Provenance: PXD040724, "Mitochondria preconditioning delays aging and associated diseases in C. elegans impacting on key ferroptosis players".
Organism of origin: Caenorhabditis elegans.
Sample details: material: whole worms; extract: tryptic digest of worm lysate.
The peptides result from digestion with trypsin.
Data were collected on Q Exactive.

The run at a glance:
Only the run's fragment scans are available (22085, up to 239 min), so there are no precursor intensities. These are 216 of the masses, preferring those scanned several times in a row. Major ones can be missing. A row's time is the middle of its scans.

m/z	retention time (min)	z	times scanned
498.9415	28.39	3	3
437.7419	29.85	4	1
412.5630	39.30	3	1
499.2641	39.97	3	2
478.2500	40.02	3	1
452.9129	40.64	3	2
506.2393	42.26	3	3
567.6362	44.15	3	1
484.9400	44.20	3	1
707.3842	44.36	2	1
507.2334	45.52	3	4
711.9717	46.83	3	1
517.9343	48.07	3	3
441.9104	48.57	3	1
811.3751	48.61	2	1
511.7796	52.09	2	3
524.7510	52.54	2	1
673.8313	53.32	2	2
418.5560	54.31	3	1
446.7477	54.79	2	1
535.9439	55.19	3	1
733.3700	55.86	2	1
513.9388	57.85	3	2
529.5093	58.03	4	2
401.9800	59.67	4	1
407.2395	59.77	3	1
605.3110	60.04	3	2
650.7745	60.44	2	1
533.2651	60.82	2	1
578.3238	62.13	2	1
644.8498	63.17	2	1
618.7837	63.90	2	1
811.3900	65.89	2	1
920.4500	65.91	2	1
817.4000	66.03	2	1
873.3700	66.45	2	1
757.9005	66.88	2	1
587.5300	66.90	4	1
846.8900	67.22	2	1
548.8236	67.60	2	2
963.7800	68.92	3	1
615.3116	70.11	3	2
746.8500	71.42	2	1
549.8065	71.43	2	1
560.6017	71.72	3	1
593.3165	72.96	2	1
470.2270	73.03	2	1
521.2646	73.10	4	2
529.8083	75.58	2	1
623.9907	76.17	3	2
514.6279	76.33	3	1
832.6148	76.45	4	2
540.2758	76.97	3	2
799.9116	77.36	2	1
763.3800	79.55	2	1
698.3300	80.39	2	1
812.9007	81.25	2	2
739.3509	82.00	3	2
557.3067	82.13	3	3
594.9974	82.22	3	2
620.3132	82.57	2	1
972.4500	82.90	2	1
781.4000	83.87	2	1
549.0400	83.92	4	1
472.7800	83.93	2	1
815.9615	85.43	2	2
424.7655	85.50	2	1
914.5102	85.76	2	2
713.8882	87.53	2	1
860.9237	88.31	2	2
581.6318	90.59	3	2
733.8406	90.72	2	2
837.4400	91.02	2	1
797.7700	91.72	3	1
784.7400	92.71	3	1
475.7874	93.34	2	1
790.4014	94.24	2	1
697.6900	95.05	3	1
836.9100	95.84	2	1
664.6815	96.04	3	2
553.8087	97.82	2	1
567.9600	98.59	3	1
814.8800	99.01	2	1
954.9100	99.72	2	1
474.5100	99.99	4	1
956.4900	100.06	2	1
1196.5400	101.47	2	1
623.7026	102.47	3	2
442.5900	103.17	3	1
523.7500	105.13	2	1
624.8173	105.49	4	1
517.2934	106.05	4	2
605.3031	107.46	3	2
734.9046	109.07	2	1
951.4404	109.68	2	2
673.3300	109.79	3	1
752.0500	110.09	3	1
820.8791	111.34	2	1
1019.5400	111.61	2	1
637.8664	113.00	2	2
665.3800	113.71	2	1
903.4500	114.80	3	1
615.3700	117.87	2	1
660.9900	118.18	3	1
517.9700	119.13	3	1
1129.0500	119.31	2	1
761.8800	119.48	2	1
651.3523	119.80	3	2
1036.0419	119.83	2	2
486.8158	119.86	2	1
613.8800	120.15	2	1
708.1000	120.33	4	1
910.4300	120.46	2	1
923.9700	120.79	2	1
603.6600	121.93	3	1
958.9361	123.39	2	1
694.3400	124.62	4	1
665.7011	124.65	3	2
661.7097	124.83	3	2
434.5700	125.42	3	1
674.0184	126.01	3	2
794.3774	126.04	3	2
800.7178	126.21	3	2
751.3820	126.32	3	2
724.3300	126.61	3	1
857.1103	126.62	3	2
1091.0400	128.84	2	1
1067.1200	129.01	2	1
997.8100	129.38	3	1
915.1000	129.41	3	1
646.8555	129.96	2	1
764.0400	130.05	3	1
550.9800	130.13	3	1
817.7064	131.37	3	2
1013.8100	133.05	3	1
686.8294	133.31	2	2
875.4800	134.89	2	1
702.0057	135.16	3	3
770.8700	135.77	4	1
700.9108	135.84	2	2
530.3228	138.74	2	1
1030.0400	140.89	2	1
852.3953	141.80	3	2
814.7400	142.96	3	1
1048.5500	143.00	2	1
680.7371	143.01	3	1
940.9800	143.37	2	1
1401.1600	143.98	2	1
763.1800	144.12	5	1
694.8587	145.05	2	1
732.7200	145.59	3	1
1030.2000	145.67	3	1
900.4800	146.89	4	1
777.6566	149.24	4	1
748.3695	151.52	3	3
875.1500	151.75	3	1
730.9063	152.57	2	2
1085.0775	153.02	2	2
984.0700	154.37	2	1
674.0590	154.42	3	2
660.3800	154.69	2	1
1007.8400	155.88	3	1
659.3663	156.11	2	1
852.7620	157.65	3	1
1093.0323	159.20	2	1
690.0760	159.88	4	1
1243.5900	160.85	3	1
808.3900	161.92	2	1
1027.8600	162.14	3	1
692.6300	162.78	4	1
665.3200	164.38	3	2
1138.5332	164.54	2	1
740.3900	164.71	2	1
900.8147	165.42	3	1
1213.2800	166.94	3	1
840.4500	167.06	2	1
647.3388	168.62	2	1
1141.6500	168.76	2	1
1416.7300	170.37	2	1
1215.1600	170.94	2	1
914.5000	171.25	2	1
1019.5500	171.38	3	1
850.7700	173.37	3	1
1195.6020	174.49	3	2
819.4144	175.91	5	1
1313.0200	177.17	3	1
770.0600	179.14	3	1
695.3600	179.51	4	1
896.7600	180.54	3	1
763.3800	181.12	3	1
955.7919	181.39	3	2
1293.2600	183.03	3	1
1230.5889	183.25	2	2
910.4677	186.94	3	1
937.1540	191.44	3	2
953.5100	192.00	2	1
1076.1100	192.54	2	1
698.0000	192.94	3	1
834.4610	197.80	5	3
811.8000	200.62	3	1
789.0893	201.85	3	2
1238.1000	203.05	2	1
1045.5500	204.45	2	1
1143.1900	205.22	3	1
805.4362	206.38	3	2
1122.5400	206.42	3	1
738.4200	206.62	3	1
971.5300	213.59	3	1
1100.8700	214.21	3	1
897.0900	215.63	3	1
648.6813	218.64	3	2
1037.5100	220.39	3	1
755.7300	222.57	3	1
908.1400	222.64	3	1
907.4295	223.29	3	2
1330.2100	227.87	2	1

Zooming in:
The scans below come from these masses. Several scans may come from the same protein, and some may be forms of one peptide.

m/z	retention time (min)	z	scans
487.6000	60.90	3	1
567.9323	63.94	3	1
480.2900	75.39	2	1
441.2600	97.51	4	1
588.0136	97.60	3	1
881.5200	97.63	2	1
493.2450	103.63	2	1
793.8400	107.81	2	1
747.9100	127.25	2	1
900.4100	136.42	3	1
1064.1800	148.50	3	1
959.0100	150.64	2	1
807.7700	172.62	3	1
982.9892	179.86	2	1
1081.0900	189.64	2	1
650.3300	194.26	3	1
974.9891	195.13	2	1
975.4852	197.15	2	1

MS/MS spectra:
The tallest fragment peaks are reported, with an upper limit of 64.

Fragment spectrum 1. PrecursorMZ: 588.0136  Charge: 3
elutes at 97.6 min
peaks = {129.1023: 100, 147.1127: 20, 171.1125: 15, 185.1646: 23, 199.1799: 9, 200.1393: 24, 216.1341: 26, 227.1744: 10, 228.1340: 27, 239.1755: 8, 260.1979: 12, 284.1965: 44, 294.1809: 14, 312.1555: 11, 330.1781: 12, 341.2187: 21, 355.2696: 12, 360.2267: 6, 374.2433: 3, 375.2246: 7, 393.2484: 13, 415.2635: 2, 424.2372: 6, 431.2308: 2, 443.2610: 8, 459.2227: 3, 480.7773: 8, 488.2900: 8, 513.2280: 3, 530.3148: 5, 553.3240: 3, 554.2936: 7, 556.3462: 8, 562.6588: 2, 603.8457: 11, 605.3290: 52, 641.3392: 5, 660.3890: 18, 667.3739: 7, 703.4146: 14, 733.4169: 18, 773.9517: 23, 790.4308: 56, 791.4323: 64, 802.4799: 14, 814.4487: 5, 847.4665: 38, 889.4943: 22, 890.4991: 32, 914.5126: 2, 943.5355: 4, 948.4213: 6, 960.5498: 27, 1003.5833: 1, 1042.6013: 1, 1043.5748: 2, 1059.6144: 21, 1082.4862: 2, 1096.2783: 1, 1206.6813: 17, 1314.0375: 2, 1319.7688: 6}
What each peak is: y1-H2O at 129.10 | y5 at 605.33 | y7 at 847.47 | internal-NI at 228.13 | y8 at 960.55 | b2 at 216.13 | internal-NI-CO at 200.14 | y13 2+ at 773.95 | internal-NIL at 341.22 | y9 at 1059.61 | y1 at 147.11 | y11 2+ at 660.39 | y6 at 733.42 | y10 at 1206.68 | b6 at 703.41 | b7 at 802.48 | y2 at 294.18 | y3 at 393.25 | b3 at 330.18 | internal-PDV at 312.16 | y10 2+ at 603.85 | internal-IL at 227.17 | internal-IL-CO at 199.18 | b4 at 443.26 | internal-NILF at 488.29 | b5 at 556.35 | y8 2+ at 480.78 | internal-LFV at 360.23 | y11 at 1319.77 | y7 2+ at 424.24 | y9 2+ at 530.31 | internal-ILF at 374.24 | internal-PDVF at 459.22 | a4 at 415.26 | y9-NH3 at 1042.60
Possible identities:
* SKNILFVINKPDVFK, 0.99
Probable co-eluting peptide: LGLVGGSTIDIK/2 at m/z 586.85, with b2 at 171.11 | y2 at 260.20 | b3 at 284.20 | y3 at 375.22 | y8 at 790.43 | y9 at 889.49

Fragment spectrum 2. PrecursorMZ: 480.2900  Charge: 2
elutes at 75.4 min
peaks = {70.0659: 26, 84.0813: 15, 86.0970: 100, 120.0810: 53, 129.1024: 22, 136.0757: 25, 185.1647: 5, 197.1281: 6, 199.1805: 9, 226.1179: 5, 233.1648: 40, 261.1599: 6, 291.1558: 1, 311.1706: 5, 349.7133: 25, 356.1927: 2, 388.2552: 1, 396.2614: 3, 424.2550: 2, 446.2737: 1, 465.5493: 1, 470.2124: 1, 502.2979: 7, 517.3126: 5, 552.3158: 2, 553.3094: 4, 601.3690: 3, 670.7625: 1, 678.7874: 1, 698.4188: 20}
What each peak is: nothing assigned
Possible identities: unidentified

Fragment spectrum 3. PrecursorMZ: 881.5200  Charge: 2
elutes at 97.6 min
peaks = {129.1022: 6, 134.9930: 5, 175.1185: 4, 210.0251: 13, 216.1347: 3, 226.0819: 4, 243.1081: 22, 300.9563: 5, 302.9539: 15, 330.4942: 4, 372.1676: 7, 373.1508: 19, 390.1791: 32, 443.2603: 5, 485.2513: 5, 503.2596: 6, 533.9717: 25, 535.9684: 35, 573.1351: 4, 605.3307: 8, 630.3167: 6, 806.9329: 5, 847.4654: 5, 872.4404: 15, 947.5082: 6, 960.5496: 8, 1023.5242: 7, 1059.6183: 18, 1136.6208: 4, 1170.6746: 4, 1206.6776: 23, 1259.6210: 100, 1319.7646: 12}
The same neutral mass as scan 1, at another charge and at about the same time. Shared peaks include scan 1's b2, b4, y5, y7, y8, y9, y10 and y11.
What each peak is: y10 at 1206.68 | y9 at 1059.62 | y11 at 1319.76 | y8 at 960.55 | y5 at 605.33 | y1-H2O at 129.10 | b4 at 443.26 | y7 at 847.47 | b2 at 216.13
Possible identities:
* SKNILFVINKPDVFK, 0.99

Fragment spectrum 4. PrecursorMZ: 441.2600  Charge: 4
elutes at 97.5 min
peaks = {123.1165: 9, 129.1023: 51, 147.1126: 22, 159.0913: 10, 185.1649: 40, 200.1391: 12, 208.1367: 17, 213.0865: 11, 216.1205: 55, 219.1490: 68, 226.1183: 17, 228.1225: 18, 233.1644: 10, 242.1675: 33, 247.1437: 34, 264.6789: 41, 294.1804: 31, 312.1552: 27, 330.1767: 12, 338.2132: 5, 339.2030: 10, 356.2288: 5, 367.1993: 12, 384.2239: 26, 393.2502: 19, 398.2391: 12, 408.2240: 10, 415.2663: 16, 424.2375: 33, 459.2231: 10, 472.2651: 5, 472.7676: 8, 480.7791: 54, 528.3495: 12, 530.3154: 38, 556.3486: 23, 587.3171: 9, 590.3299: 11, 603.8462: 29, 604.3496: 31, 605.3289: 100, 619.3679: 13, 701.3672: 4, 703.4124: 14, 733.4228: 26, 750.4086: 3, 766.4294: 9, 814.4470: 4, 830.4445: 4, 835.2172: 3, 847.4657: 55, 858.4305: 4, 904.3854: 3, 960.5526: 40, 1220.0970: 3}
The same neutral mass as scan 1, at another charge and at about the same time. Recurring here: scan 1's y5, y6, y7, y7 2+, y8, y8 2+, y9 2+ and y10 2+.
What each peak is: y5 at 605.33 | internal-FV-CO at 219.15 | y7 at 847.47 | y8 2+ at 480.78 | y1-H2O at 129.10 | y8 at 960.55 | y9 2+ at 530.32 | internal-FV at 247.14 | y7 2+ at 424.24 | y10 2+ isotope at 604.35 | y2 at 294.18 | y10 2+ at 603.85 | internal-PDV at 312.16 | y6 at 733.42 | b5 at 556.35 | y1 at 147.11 | y3 at 393.25 | b6 at 703.41 | b11-NH3 2+ at 619.37 | b3 at 330.18 | a5 at 528.35 | internal-PD at 213.09 | internal-PDVF at 459.22 | y5-H2O at 587.32 | y8-NH3 2+ at 472.27 | internal-KNI at 356.23 | y7-NH3 at 830.44
Possible identities:
* SKNILFVINKPDVFK, 0.99

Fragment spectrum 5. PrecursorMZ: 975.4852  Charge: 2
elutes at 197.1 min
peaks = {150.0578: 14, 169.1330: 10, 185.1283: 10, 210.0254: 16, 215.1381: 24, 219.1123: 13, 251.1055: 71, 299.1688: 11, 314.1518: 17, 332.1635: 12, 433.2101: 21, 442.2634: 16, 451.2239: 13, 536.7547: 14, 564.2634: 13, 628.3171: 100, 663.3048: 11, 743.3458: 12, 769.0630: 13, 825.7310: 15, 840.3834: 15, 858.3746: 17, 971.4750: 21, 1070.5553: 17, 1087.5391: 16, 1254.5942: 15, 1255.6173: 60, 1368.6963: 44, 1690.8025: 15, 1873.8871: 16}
What each peak is: b12 2+ at 628.32 | y2 at 251.11 | b12 at 1255.62 | b13 at 1368.70 | internal-LT at 215.14 | y4-H2O at 433.21 | b9 at 971.48 | internal-IMS-H2O at 314.15 | b8 at 858.37 | b10 at 1070.56 | b4 at 442.26 | b8-H2O at 840.38 | y1 at 150.06 | y4 at 451.22 | b7 at 743.35 | internal-IMS at 332.16 | internal-NAI at 299.17 | b2 at 185.13
Possible identities:
* ALKEADN[+0.9840]DIVNAIMSLTM, 0.95

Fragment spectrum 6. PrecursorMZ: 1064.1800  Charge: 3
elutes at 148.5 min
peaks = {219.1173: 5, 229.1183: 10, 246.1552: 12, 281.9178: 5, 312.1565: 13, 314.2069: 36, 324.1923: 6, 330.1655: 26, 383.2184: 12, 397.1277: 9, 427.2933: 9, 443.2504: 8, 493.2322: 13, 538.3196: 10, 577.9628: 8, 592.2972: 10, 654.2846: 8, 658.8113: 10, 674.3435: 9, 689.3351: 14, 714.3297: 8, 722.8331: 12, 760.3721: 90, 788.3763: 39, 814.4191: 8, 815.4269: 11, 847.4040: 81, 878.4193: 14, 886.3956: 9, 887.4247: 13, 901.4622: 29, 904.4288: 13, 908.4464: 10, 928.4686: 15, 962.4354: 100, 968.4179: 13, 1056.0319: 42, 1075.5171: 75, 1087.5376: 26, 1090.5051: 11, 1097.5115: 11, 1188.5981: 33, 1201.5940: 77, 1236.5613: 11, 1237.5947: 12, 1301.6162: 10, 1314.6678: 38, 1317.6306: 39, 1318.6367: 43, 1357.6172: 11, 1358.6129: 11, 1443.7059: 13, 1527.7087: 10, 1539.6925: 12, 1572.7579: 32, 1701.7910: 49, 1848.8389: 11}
What each peak is: y8 at 962.44 | y6 at 760.37 | y7 at 847.40 | y9 at 1075.52 | y11 isotope at 1318.64 | y11 at 1317.63 | y10 at 1188.60 | b3 at 330.17 | b17-H2O 2+ at 878.42 | b4 at 493.23 | b17 2+ at 887.42 | b3-H2O at 312.16 | b14 2+ at 722.83 | b13 isotope at 1358.61 | b13 at 1357.62 | b5 at 592.30 | internal-LD at 229.12 | y16-NH3 2+ at 908.45 | b14-NH3 2+ at 714.33 | internal-TVEI at 443.25
Possible identities:
* DTLYVIGGHDGTQSLDTVEILDSPSSQWR with an M+1 precursor, 0.85

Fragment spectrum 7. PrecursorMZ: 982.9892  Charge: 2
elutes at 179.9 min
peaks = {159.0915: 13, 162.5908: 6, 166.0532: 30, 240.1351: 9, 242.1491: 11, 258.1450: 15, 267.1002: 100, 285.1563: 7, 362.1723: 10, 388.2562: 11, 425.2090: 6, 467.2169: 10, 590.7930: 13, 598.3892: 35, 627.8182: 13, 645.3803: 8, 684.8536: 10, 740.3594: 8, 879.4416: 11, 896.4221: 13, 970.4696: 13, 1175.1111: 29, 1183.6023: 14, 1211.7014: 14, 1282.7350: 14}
What each peak is: y2 at 267.10 | y1 at 166.05 | internal-KE at 258.15 | b11 at 1183.60 | b12 2+ at 627.82 | y8 at 896.42 | b9 at 970.47 | y3-H2O at 362.17 | y4 at 467.22 | internal-KE-H2O at 240.14 | internal-VNA at 285.16
Possible identities:
* ALKEADNDIVNAIMSLTM[+15.9949], 0.90

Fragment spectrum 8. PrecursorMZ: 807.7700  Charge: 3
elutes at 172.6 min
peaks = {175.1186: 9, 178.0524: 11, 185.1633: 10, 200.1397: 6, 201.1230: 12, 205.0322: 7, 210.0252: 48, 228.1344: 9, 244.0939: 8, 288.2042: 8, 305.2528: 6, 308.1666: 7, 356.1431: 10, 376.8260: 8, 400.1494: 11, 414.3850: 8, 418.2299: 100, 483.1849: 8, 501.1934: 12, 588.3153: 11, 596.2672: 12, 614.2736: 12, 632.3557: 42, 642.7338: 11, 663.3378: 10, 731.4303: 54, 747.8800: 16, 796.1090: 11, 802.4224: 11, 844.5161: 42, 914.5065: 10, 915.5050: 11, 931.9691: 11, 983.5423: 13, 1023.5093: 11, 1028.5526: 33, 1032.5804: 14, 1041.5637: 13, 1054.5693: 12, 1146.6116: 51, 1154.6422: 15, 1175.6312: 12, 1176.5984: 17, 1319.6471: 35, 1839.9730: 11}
What each peak is: y4 at 418.23 | y7 at 731.43 | y11 at 1146.61 | y6 at 632.36 | y8 at 844.52 | b9 at 1028.55 | y10 at 1032.58 | b19-H2O 2+ at 1041.56 | b10 at 1175.63 | internal-SL at 201.12 | b10 2+ at 588.32 | b8 isotope at 915.51 | b8 at 914.51 | internal-IN at 228.13 | y6-NH3 2+ at 308.17 | internal-IN-CO at 200.14
Possible identities:
* MKINNSLLNFVNGMLVTLPSSK with an M+1 precursor, 0.85

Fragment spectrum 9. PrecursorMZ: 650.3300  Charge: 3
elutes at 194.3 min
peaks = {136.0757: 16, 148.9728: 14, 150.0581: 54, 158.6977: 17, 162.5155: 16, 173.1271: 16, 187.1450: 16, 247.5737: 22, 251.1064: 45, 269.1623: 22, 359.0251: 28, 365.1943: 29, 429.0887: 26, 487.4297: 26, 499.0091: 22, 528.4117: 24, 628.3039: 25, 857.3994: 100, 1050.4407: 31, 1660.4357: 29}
Against scan 5, this peptide measures about 0.99 Da lighter. The peaks in common include scan 5's y1 and y2. Shifted by that mass: that scan's b8 to 857.40.
What each peak is: b8 at 857.40 | y1 at 150.06 | y2 at 251.11
Possible identities:
* ALKEADNDIVNAIMSLTM, 0.60

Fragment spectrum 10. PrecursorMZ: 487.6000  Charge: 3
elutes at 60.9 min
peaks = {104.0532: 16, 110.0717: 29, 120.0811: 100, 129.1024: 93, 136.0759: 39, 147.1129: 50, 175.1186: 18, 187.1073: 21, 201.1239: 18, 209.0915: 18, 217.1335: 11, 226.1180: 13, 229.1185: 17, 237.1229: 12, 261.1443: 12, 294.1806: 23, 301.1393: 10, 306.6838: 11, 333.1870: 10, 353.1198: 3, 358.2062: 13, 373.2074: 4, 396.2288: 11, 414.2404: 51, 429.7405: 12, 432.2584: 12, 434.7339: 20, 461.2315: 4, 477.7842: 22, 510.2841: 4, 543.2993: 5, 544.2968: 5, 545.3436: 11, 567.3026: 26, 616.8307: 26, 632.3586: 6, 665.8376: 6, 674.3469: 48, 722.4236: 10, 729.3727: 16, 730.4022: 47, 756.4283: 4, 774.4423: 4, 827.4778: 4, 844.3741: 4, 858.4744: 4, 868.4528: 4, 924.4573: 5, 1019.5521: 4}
What each peak is: immonium F at 120.08 | y1-H2O at 129.10 | y1 at 147.11 | y12 2+ at 674.35 | y11 2+ at 616.83 | y10 2+ at 567.30 | y2 at 294.18 | a2 at 201.12 | b2 at 229.12 | y12-NH3 2+ at 665.84 | y9 2+ at 510.28 | y9 at 1019.55
Possible identities:
* IDVNGDKQSPLFK, 0.90

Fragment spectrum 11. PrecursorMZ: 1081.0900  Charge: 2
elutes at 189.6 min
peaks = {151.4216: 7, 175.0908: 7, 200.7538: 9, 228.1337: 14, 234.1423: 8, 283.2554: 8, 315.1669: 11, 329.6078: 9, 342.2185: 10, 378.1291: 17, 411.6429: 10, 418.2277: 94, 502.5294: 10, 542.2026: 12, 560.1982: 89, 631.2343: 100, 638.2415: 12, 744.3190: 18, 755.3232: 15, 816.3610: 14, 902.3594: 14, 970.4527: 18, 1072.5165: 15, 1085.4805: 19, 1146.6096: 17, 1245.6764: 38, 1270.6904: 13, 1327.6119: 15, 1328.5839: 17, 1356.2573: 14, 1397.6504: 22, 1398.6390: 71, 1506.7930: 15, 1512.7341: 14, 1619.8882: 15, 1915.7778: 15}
What each peak is: y4 at 418.23 | y12 at 1245.68 | y11 at 1146.61 | y15 at 1619.89 | y14 at 1506.79 | b2 at 228.13 | internal-NSL at 315.17 | y2 at 234.14
Possible identities:
* INNSLLNFVNGMLVTLPSSK, 0.90

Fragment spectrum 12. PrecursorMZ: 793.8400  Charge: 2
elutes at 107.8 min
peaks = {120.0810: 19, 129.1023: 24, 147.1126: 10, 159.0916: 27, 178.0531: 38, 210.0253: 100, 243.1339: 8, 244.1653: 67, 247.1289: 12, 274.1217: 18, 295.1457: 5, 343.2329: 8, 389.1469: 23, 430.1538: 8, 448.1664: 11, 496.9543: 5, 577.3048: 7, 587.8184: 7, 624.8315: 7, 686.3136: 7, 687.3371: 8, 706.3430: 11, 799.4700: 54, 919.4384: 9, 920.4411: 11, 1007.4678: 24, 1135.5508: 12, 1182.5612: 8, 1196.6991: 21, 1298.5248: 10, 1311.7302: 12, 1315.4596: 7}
What each peak is: y2 at 244.17 | immonium W at 159.09 | y1-H2O at 129.10 | y9 at 1007.47 | immonium F at 120.08 | y6 at 706.34 | b3 at 448.17 | y1 at 147.11 | y11 at 1298.52 | b3-H2O at 430.15 | y5 at 577.30
Possible identities:
* WTC[+57.0215]MDSVEAFDPK with an M+1 precursor, 0.99

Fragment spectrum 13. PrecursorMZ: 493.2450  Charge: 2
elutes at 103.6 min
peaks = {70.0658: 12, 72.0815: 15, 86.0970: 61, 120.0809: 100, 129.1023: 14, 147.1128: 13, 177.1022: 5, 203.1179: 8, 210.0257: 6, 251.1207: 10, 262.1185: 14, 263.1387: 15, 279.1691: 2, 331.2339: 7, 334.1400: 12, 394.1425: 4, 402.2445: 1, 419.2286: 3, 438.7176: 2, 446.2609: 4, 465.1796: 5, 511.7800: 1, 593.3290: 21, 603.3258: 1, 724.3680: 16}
What each peak is: immonium F at 120.08 | immonium L/I at 86.10 | y5 at 593.33 | y6 at 724.37 | y1-H2O at 129.10 | b3 at 262.12 | y1 at 147.11 | internal-FDA at 334.14 | y3 at 331.23 | internal-MFDA at 465.18 | internal-MFD at 394.14 | y4 at 446.26
Possible identities:
* GGFMFDAIK, 0.99

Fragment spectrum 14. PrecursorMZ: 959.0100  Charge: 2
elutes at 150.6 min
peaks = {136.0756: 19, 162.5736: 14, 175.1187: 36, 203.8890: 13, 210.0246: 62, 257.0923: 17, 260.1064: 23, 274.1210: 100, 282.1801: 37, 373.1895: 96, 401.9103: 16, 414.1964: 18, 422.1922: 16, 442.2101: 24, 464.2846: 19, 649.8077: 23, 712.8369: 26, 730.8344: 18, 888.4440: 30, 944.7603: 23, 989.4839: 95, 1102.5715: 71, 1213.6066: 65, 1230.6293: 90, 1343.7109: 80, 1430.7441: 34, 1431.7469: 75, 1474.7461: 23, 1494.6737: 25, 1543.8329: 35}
What each peak is: b2 at 274.12 | b3 at 373.19 | y8 at 989.48 | y10 at 1230.63 | y11 at 1343.71 | y12 isotope at 1431.75 | y9 at 1102.57 | y10-NH3 at 1213.61 | y1 at 175.12 | y13 at 1543.83 | y12 at 1430.74 | y7 at 888.44 | internal-C[+57.0215]V at 260.11
Possible identities:
* LC[+57.0215]VLSLQLTDNEELLR with an M+1 precursor, 0.99

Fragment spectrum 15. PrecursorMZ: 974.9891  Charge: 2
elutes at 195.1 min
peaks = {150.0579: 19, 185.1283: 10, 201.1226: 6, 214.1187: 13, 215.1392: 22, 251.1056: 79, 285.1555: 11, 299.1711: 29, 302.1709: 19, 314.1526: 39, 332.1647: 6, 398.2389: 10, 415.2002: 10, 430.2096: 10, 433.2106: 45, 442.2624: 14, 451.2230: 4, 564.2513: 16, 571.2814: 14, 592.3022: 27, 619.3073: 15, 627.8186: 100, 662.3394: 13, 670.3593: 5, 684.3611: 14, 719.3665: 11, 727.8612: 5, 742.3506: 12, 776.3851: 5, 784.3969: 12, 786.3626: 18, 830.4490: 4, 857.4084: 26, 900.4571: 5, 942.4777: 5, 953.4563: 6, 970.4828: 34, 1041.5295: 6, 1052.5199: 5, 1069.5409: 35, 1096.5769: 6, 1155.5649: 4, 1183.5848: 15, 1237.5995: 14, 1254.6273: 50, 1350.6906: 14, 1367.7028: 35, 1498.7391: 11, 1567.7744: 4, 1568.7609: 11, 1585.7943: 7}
Relative to scan 5, this peptide measures about 0.99 Da lighter. The peaks in common include that scan's b2, b4, y1, y2 and y4. Shifted by that mass, divided by the ion's charge: scan 5's b9 to 970.48, b10 to 1069.54, b12 to 1254.63, b12 2+ to 627.82, b13 to 1367.70.
What each peak is: b12 2+ at 627.82 | y2 at 251.11 | b12 at 1254.63 | y4-H2O at 433.21 | internal-IMS-H2O at 314.15 | b10 at 1069.54 | b13 at 1367.70 | b9 at 970.48 | internal-NAI at 299.17 | b11 2+ at 592.30 | b8 at 857.41 | internal-LT at 215.14 | internal-SLT at 302.17 | y1 at 150.06 | y5-H2O at 564.25 | b12-NH3 2+ at 619.31 | b11 at 1183.58 | b13 2+ at 684.36 | b12-NH3 at 1237.60 | b4 at 442.26 | b13-NH3 at 1350.69 | internal-VN at 214.12 | b15-H2O 2+ at 784.40 | b15-NH3 at 1568.76 | internal-VNA at 285.16 | b14 at 1498.74 | internal-NAIM at 430.21 | b2 at 185.13 | internal-IVNA at 398.24 | b15 at 1585.79 | internal-IMS at 332.16 | internal-SL at 201.12 | b9-NH3 at 953.46 | b17 2+ at 900.46 | b10-NH3 at 1052.52 | b15-H2O at 1567.77 | y4 at 451.22
Possible identities:
* ALKEADNDIVNAIMSLTM, 0.99

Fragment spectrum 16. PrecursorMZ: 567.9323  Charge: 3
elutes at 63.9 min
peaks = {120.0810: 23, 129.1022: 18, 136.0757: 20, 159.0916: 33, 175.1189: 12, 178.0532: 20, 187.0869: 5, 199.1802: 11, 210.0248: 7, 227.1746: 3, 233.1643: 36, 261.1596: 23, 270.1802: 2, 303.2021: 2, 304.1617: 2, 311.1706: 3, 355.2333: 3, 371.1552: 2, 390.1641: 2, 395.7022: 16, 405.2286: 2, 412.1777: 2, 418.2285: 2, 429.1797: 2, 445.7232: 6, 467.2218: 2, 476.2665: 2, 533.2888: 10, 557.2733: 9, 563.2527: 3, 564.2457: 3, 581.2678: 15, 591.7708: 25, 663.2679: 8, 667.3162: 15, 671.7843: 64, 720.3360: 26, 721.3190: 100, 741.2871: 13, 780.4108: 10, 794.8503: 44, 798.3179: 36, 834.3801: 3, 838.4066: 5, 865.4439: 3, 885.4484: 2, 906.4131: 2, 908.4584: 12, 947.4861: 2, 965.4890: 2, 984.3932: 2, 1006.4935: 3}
What each peak is: y12 2+ at 721.32 | y11 2+ at 671.78 | y13 2+ at 794.85 | a2 at 233.16 | y10 2+ at 591.77 | b2 at 261.16 | immonium F at 120.08 | immonium Y at 136.08 | y6 2+ at 395.70 | y1 at 175.12 | y11-NH3 2+ at 663.27
Possible identities:
* IFVC[+57.0215]GGYDRGEC[+57.0215]LR, 0.99
Probable co-eluting peptide: KPEMAYWGC[+57.0215]NYER/3 at m/z 568.58, with y2 at 304.16 | y3 at 467.22 | b5 at 557.27 | y4 at 581.27 | b6 at 720.34 | y6 at 798.32 | b7 at 906.41 | y7 at 984.39

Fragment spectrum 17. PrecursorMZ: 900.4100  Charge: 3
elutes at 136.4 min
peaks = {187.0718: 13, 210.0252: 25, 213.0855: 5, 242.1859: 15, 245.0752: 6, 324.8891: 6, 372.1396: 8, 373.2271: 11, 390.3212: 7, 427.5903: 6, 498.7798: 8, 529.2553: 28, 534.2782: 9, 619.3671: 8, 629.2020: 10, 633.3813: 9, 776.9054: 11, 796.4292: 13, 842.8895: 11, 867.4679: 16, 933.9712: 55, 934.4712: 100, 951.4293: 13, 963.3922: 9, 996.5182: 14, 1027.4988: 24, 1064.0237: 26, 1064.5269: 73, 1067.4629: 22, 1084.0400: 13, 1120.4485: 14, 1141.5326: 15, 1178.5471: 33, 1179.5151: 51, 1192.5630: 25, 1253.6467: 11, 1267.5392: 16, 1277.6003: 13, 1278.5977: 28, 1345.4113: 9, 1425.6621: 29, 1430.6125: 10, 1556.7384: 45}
What each peak is: y16 2+ isotope at 934.47 | y16 2+ at 933.97 | y7 at 867.47 | y19 2+ at 1141.53 | y8 at 996.52 | y6 at 796.43 | b2 at 187.07 | y18 2+ at 1084.04 | y10 at 1253.65 | y13 2+ at 776.91 | b6-NH3 at 629.20 | y5 at 633.38
Possible identities:
* ADETDNWGQEALDEKEAYTLMLR with an M+1 precursor, 0.45
* ADETDNWGQ[+0.9840]EALDEKEAYTLMLR, 0.35
* ADETDN[+0.9840]WGQEALDEKEAYTLMLR, 0.05

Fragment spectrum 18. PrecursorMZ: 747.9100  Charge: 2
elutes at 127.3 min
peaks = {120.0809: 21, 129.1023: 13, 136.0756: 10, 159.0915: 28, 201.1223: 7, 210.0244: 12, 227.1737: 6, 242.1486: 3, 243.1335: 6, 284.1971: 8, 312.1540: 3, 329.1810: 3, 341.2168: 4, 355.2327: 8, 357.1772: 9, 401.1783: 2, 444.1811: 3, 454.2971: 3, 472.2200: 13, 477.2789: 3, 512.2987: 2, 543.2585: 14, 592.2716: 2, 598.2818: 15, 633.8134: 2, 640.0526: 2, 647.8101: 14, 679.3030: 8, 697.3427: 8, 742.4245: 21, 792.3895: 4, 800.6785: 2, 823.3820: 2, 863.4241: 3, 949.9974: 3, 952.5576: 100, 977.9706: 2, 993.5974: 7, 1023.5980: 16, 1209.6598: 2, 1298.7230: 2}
What each peak is: y9 at 952.56 | immonium W at 159.09 | y7 at 742.42 | y10 at 1023.60 | b5 at 543.26 | b4 at 472.22 | y11 at 1209.66 | y10 2+ at 512.30
Possible identities:
* ADVWAPLPNLATAR, 0.90

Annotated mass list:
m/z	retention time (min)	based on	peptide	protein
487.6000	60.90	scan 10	IDVNGDKQSPLFK	gpx-1
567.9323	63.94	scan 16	IFVC[+57.0215]GGYDRGEC[+57.0215]LR	ivns-1
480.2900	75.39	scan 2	unknown	-
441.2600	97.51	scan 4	SKNILFVINKPDVFK	icd-2
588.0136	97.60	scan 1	SKNILFVINKPDVFK	icd-2
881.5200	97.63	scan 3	SKNILFVINKPDVFK	icd-2
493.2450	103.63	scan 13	GGFMFDAIK	gpx-1
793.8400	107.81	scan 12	WTC[+57.0215]MDSVEAFDPK with an M+1 precursor	ivns-1
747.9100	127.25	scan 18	ADVWAPLPNLATAR	ivns-1
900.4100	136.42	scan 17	ADETDNWGQEALDEKEAYTLMLR with an M+1 precursor (modification uncertain)	ivns-1
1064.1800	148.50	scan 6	DTLYVIGGHDGTQSLDTVEILDSPSSQWR with an M+1 precursor	ivns-1
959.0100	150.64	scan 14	LC[+57.0215]VLSLQLTDNEELLR with an M+1 precursor	ivns-1
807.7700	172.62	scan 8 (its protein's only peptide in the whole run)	MKINNSLLNFVNGMLVTLPSSK with an M+1 precursor	ctb-1 (rests on one peptide)
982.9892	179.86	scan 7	ALKEADNDIVNAIMSLTM[+15.9949]	icd-2
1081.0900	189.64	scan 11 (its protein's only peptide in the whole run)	INNSLLNFVNGMLVTLPSSK	ctb-1 (rests on one peptide)
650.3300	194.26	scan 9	ALKEADNDIVNAIMSLTM (uncertain)	icd-2, if the peptide is right
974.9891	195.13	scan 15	ALKEADNDIVNAIMSLTM	icd-2
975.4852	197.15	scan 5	ALKEADN[+0.9840]DIVNAIMSLTM	icd-2

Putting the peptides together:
- Scans 1, 3, 4, 5, 7 and 15: 2 peptides of Nascent polypeptide-associated complex subunit alpha (icd-2, Q86S66). These scans cover residues 85-99 and 178-195 of its 195 residues. Scan 9 may belong here too.
- Scans 6, 12, 14, 16, 17 and 18: 6 peptides of BTB domain-containing protein (ivns-1, Q21854). These scans cover residues 50-72, 453-468, 517-530, 586-599, 672-684 and 708-736 of its 817 residues.
- Scans 8 and 11: 2 peptides of Cytochrome b (ctb-1, P24890). These scans cover residues 1-22 of its 370 residues.
- Scans 10 and 13: 2 peptides of Glutathione peroxidase 1 (gpx-1, O02621). These scans cover residues 97-109 and 116-124 of its 163 residues.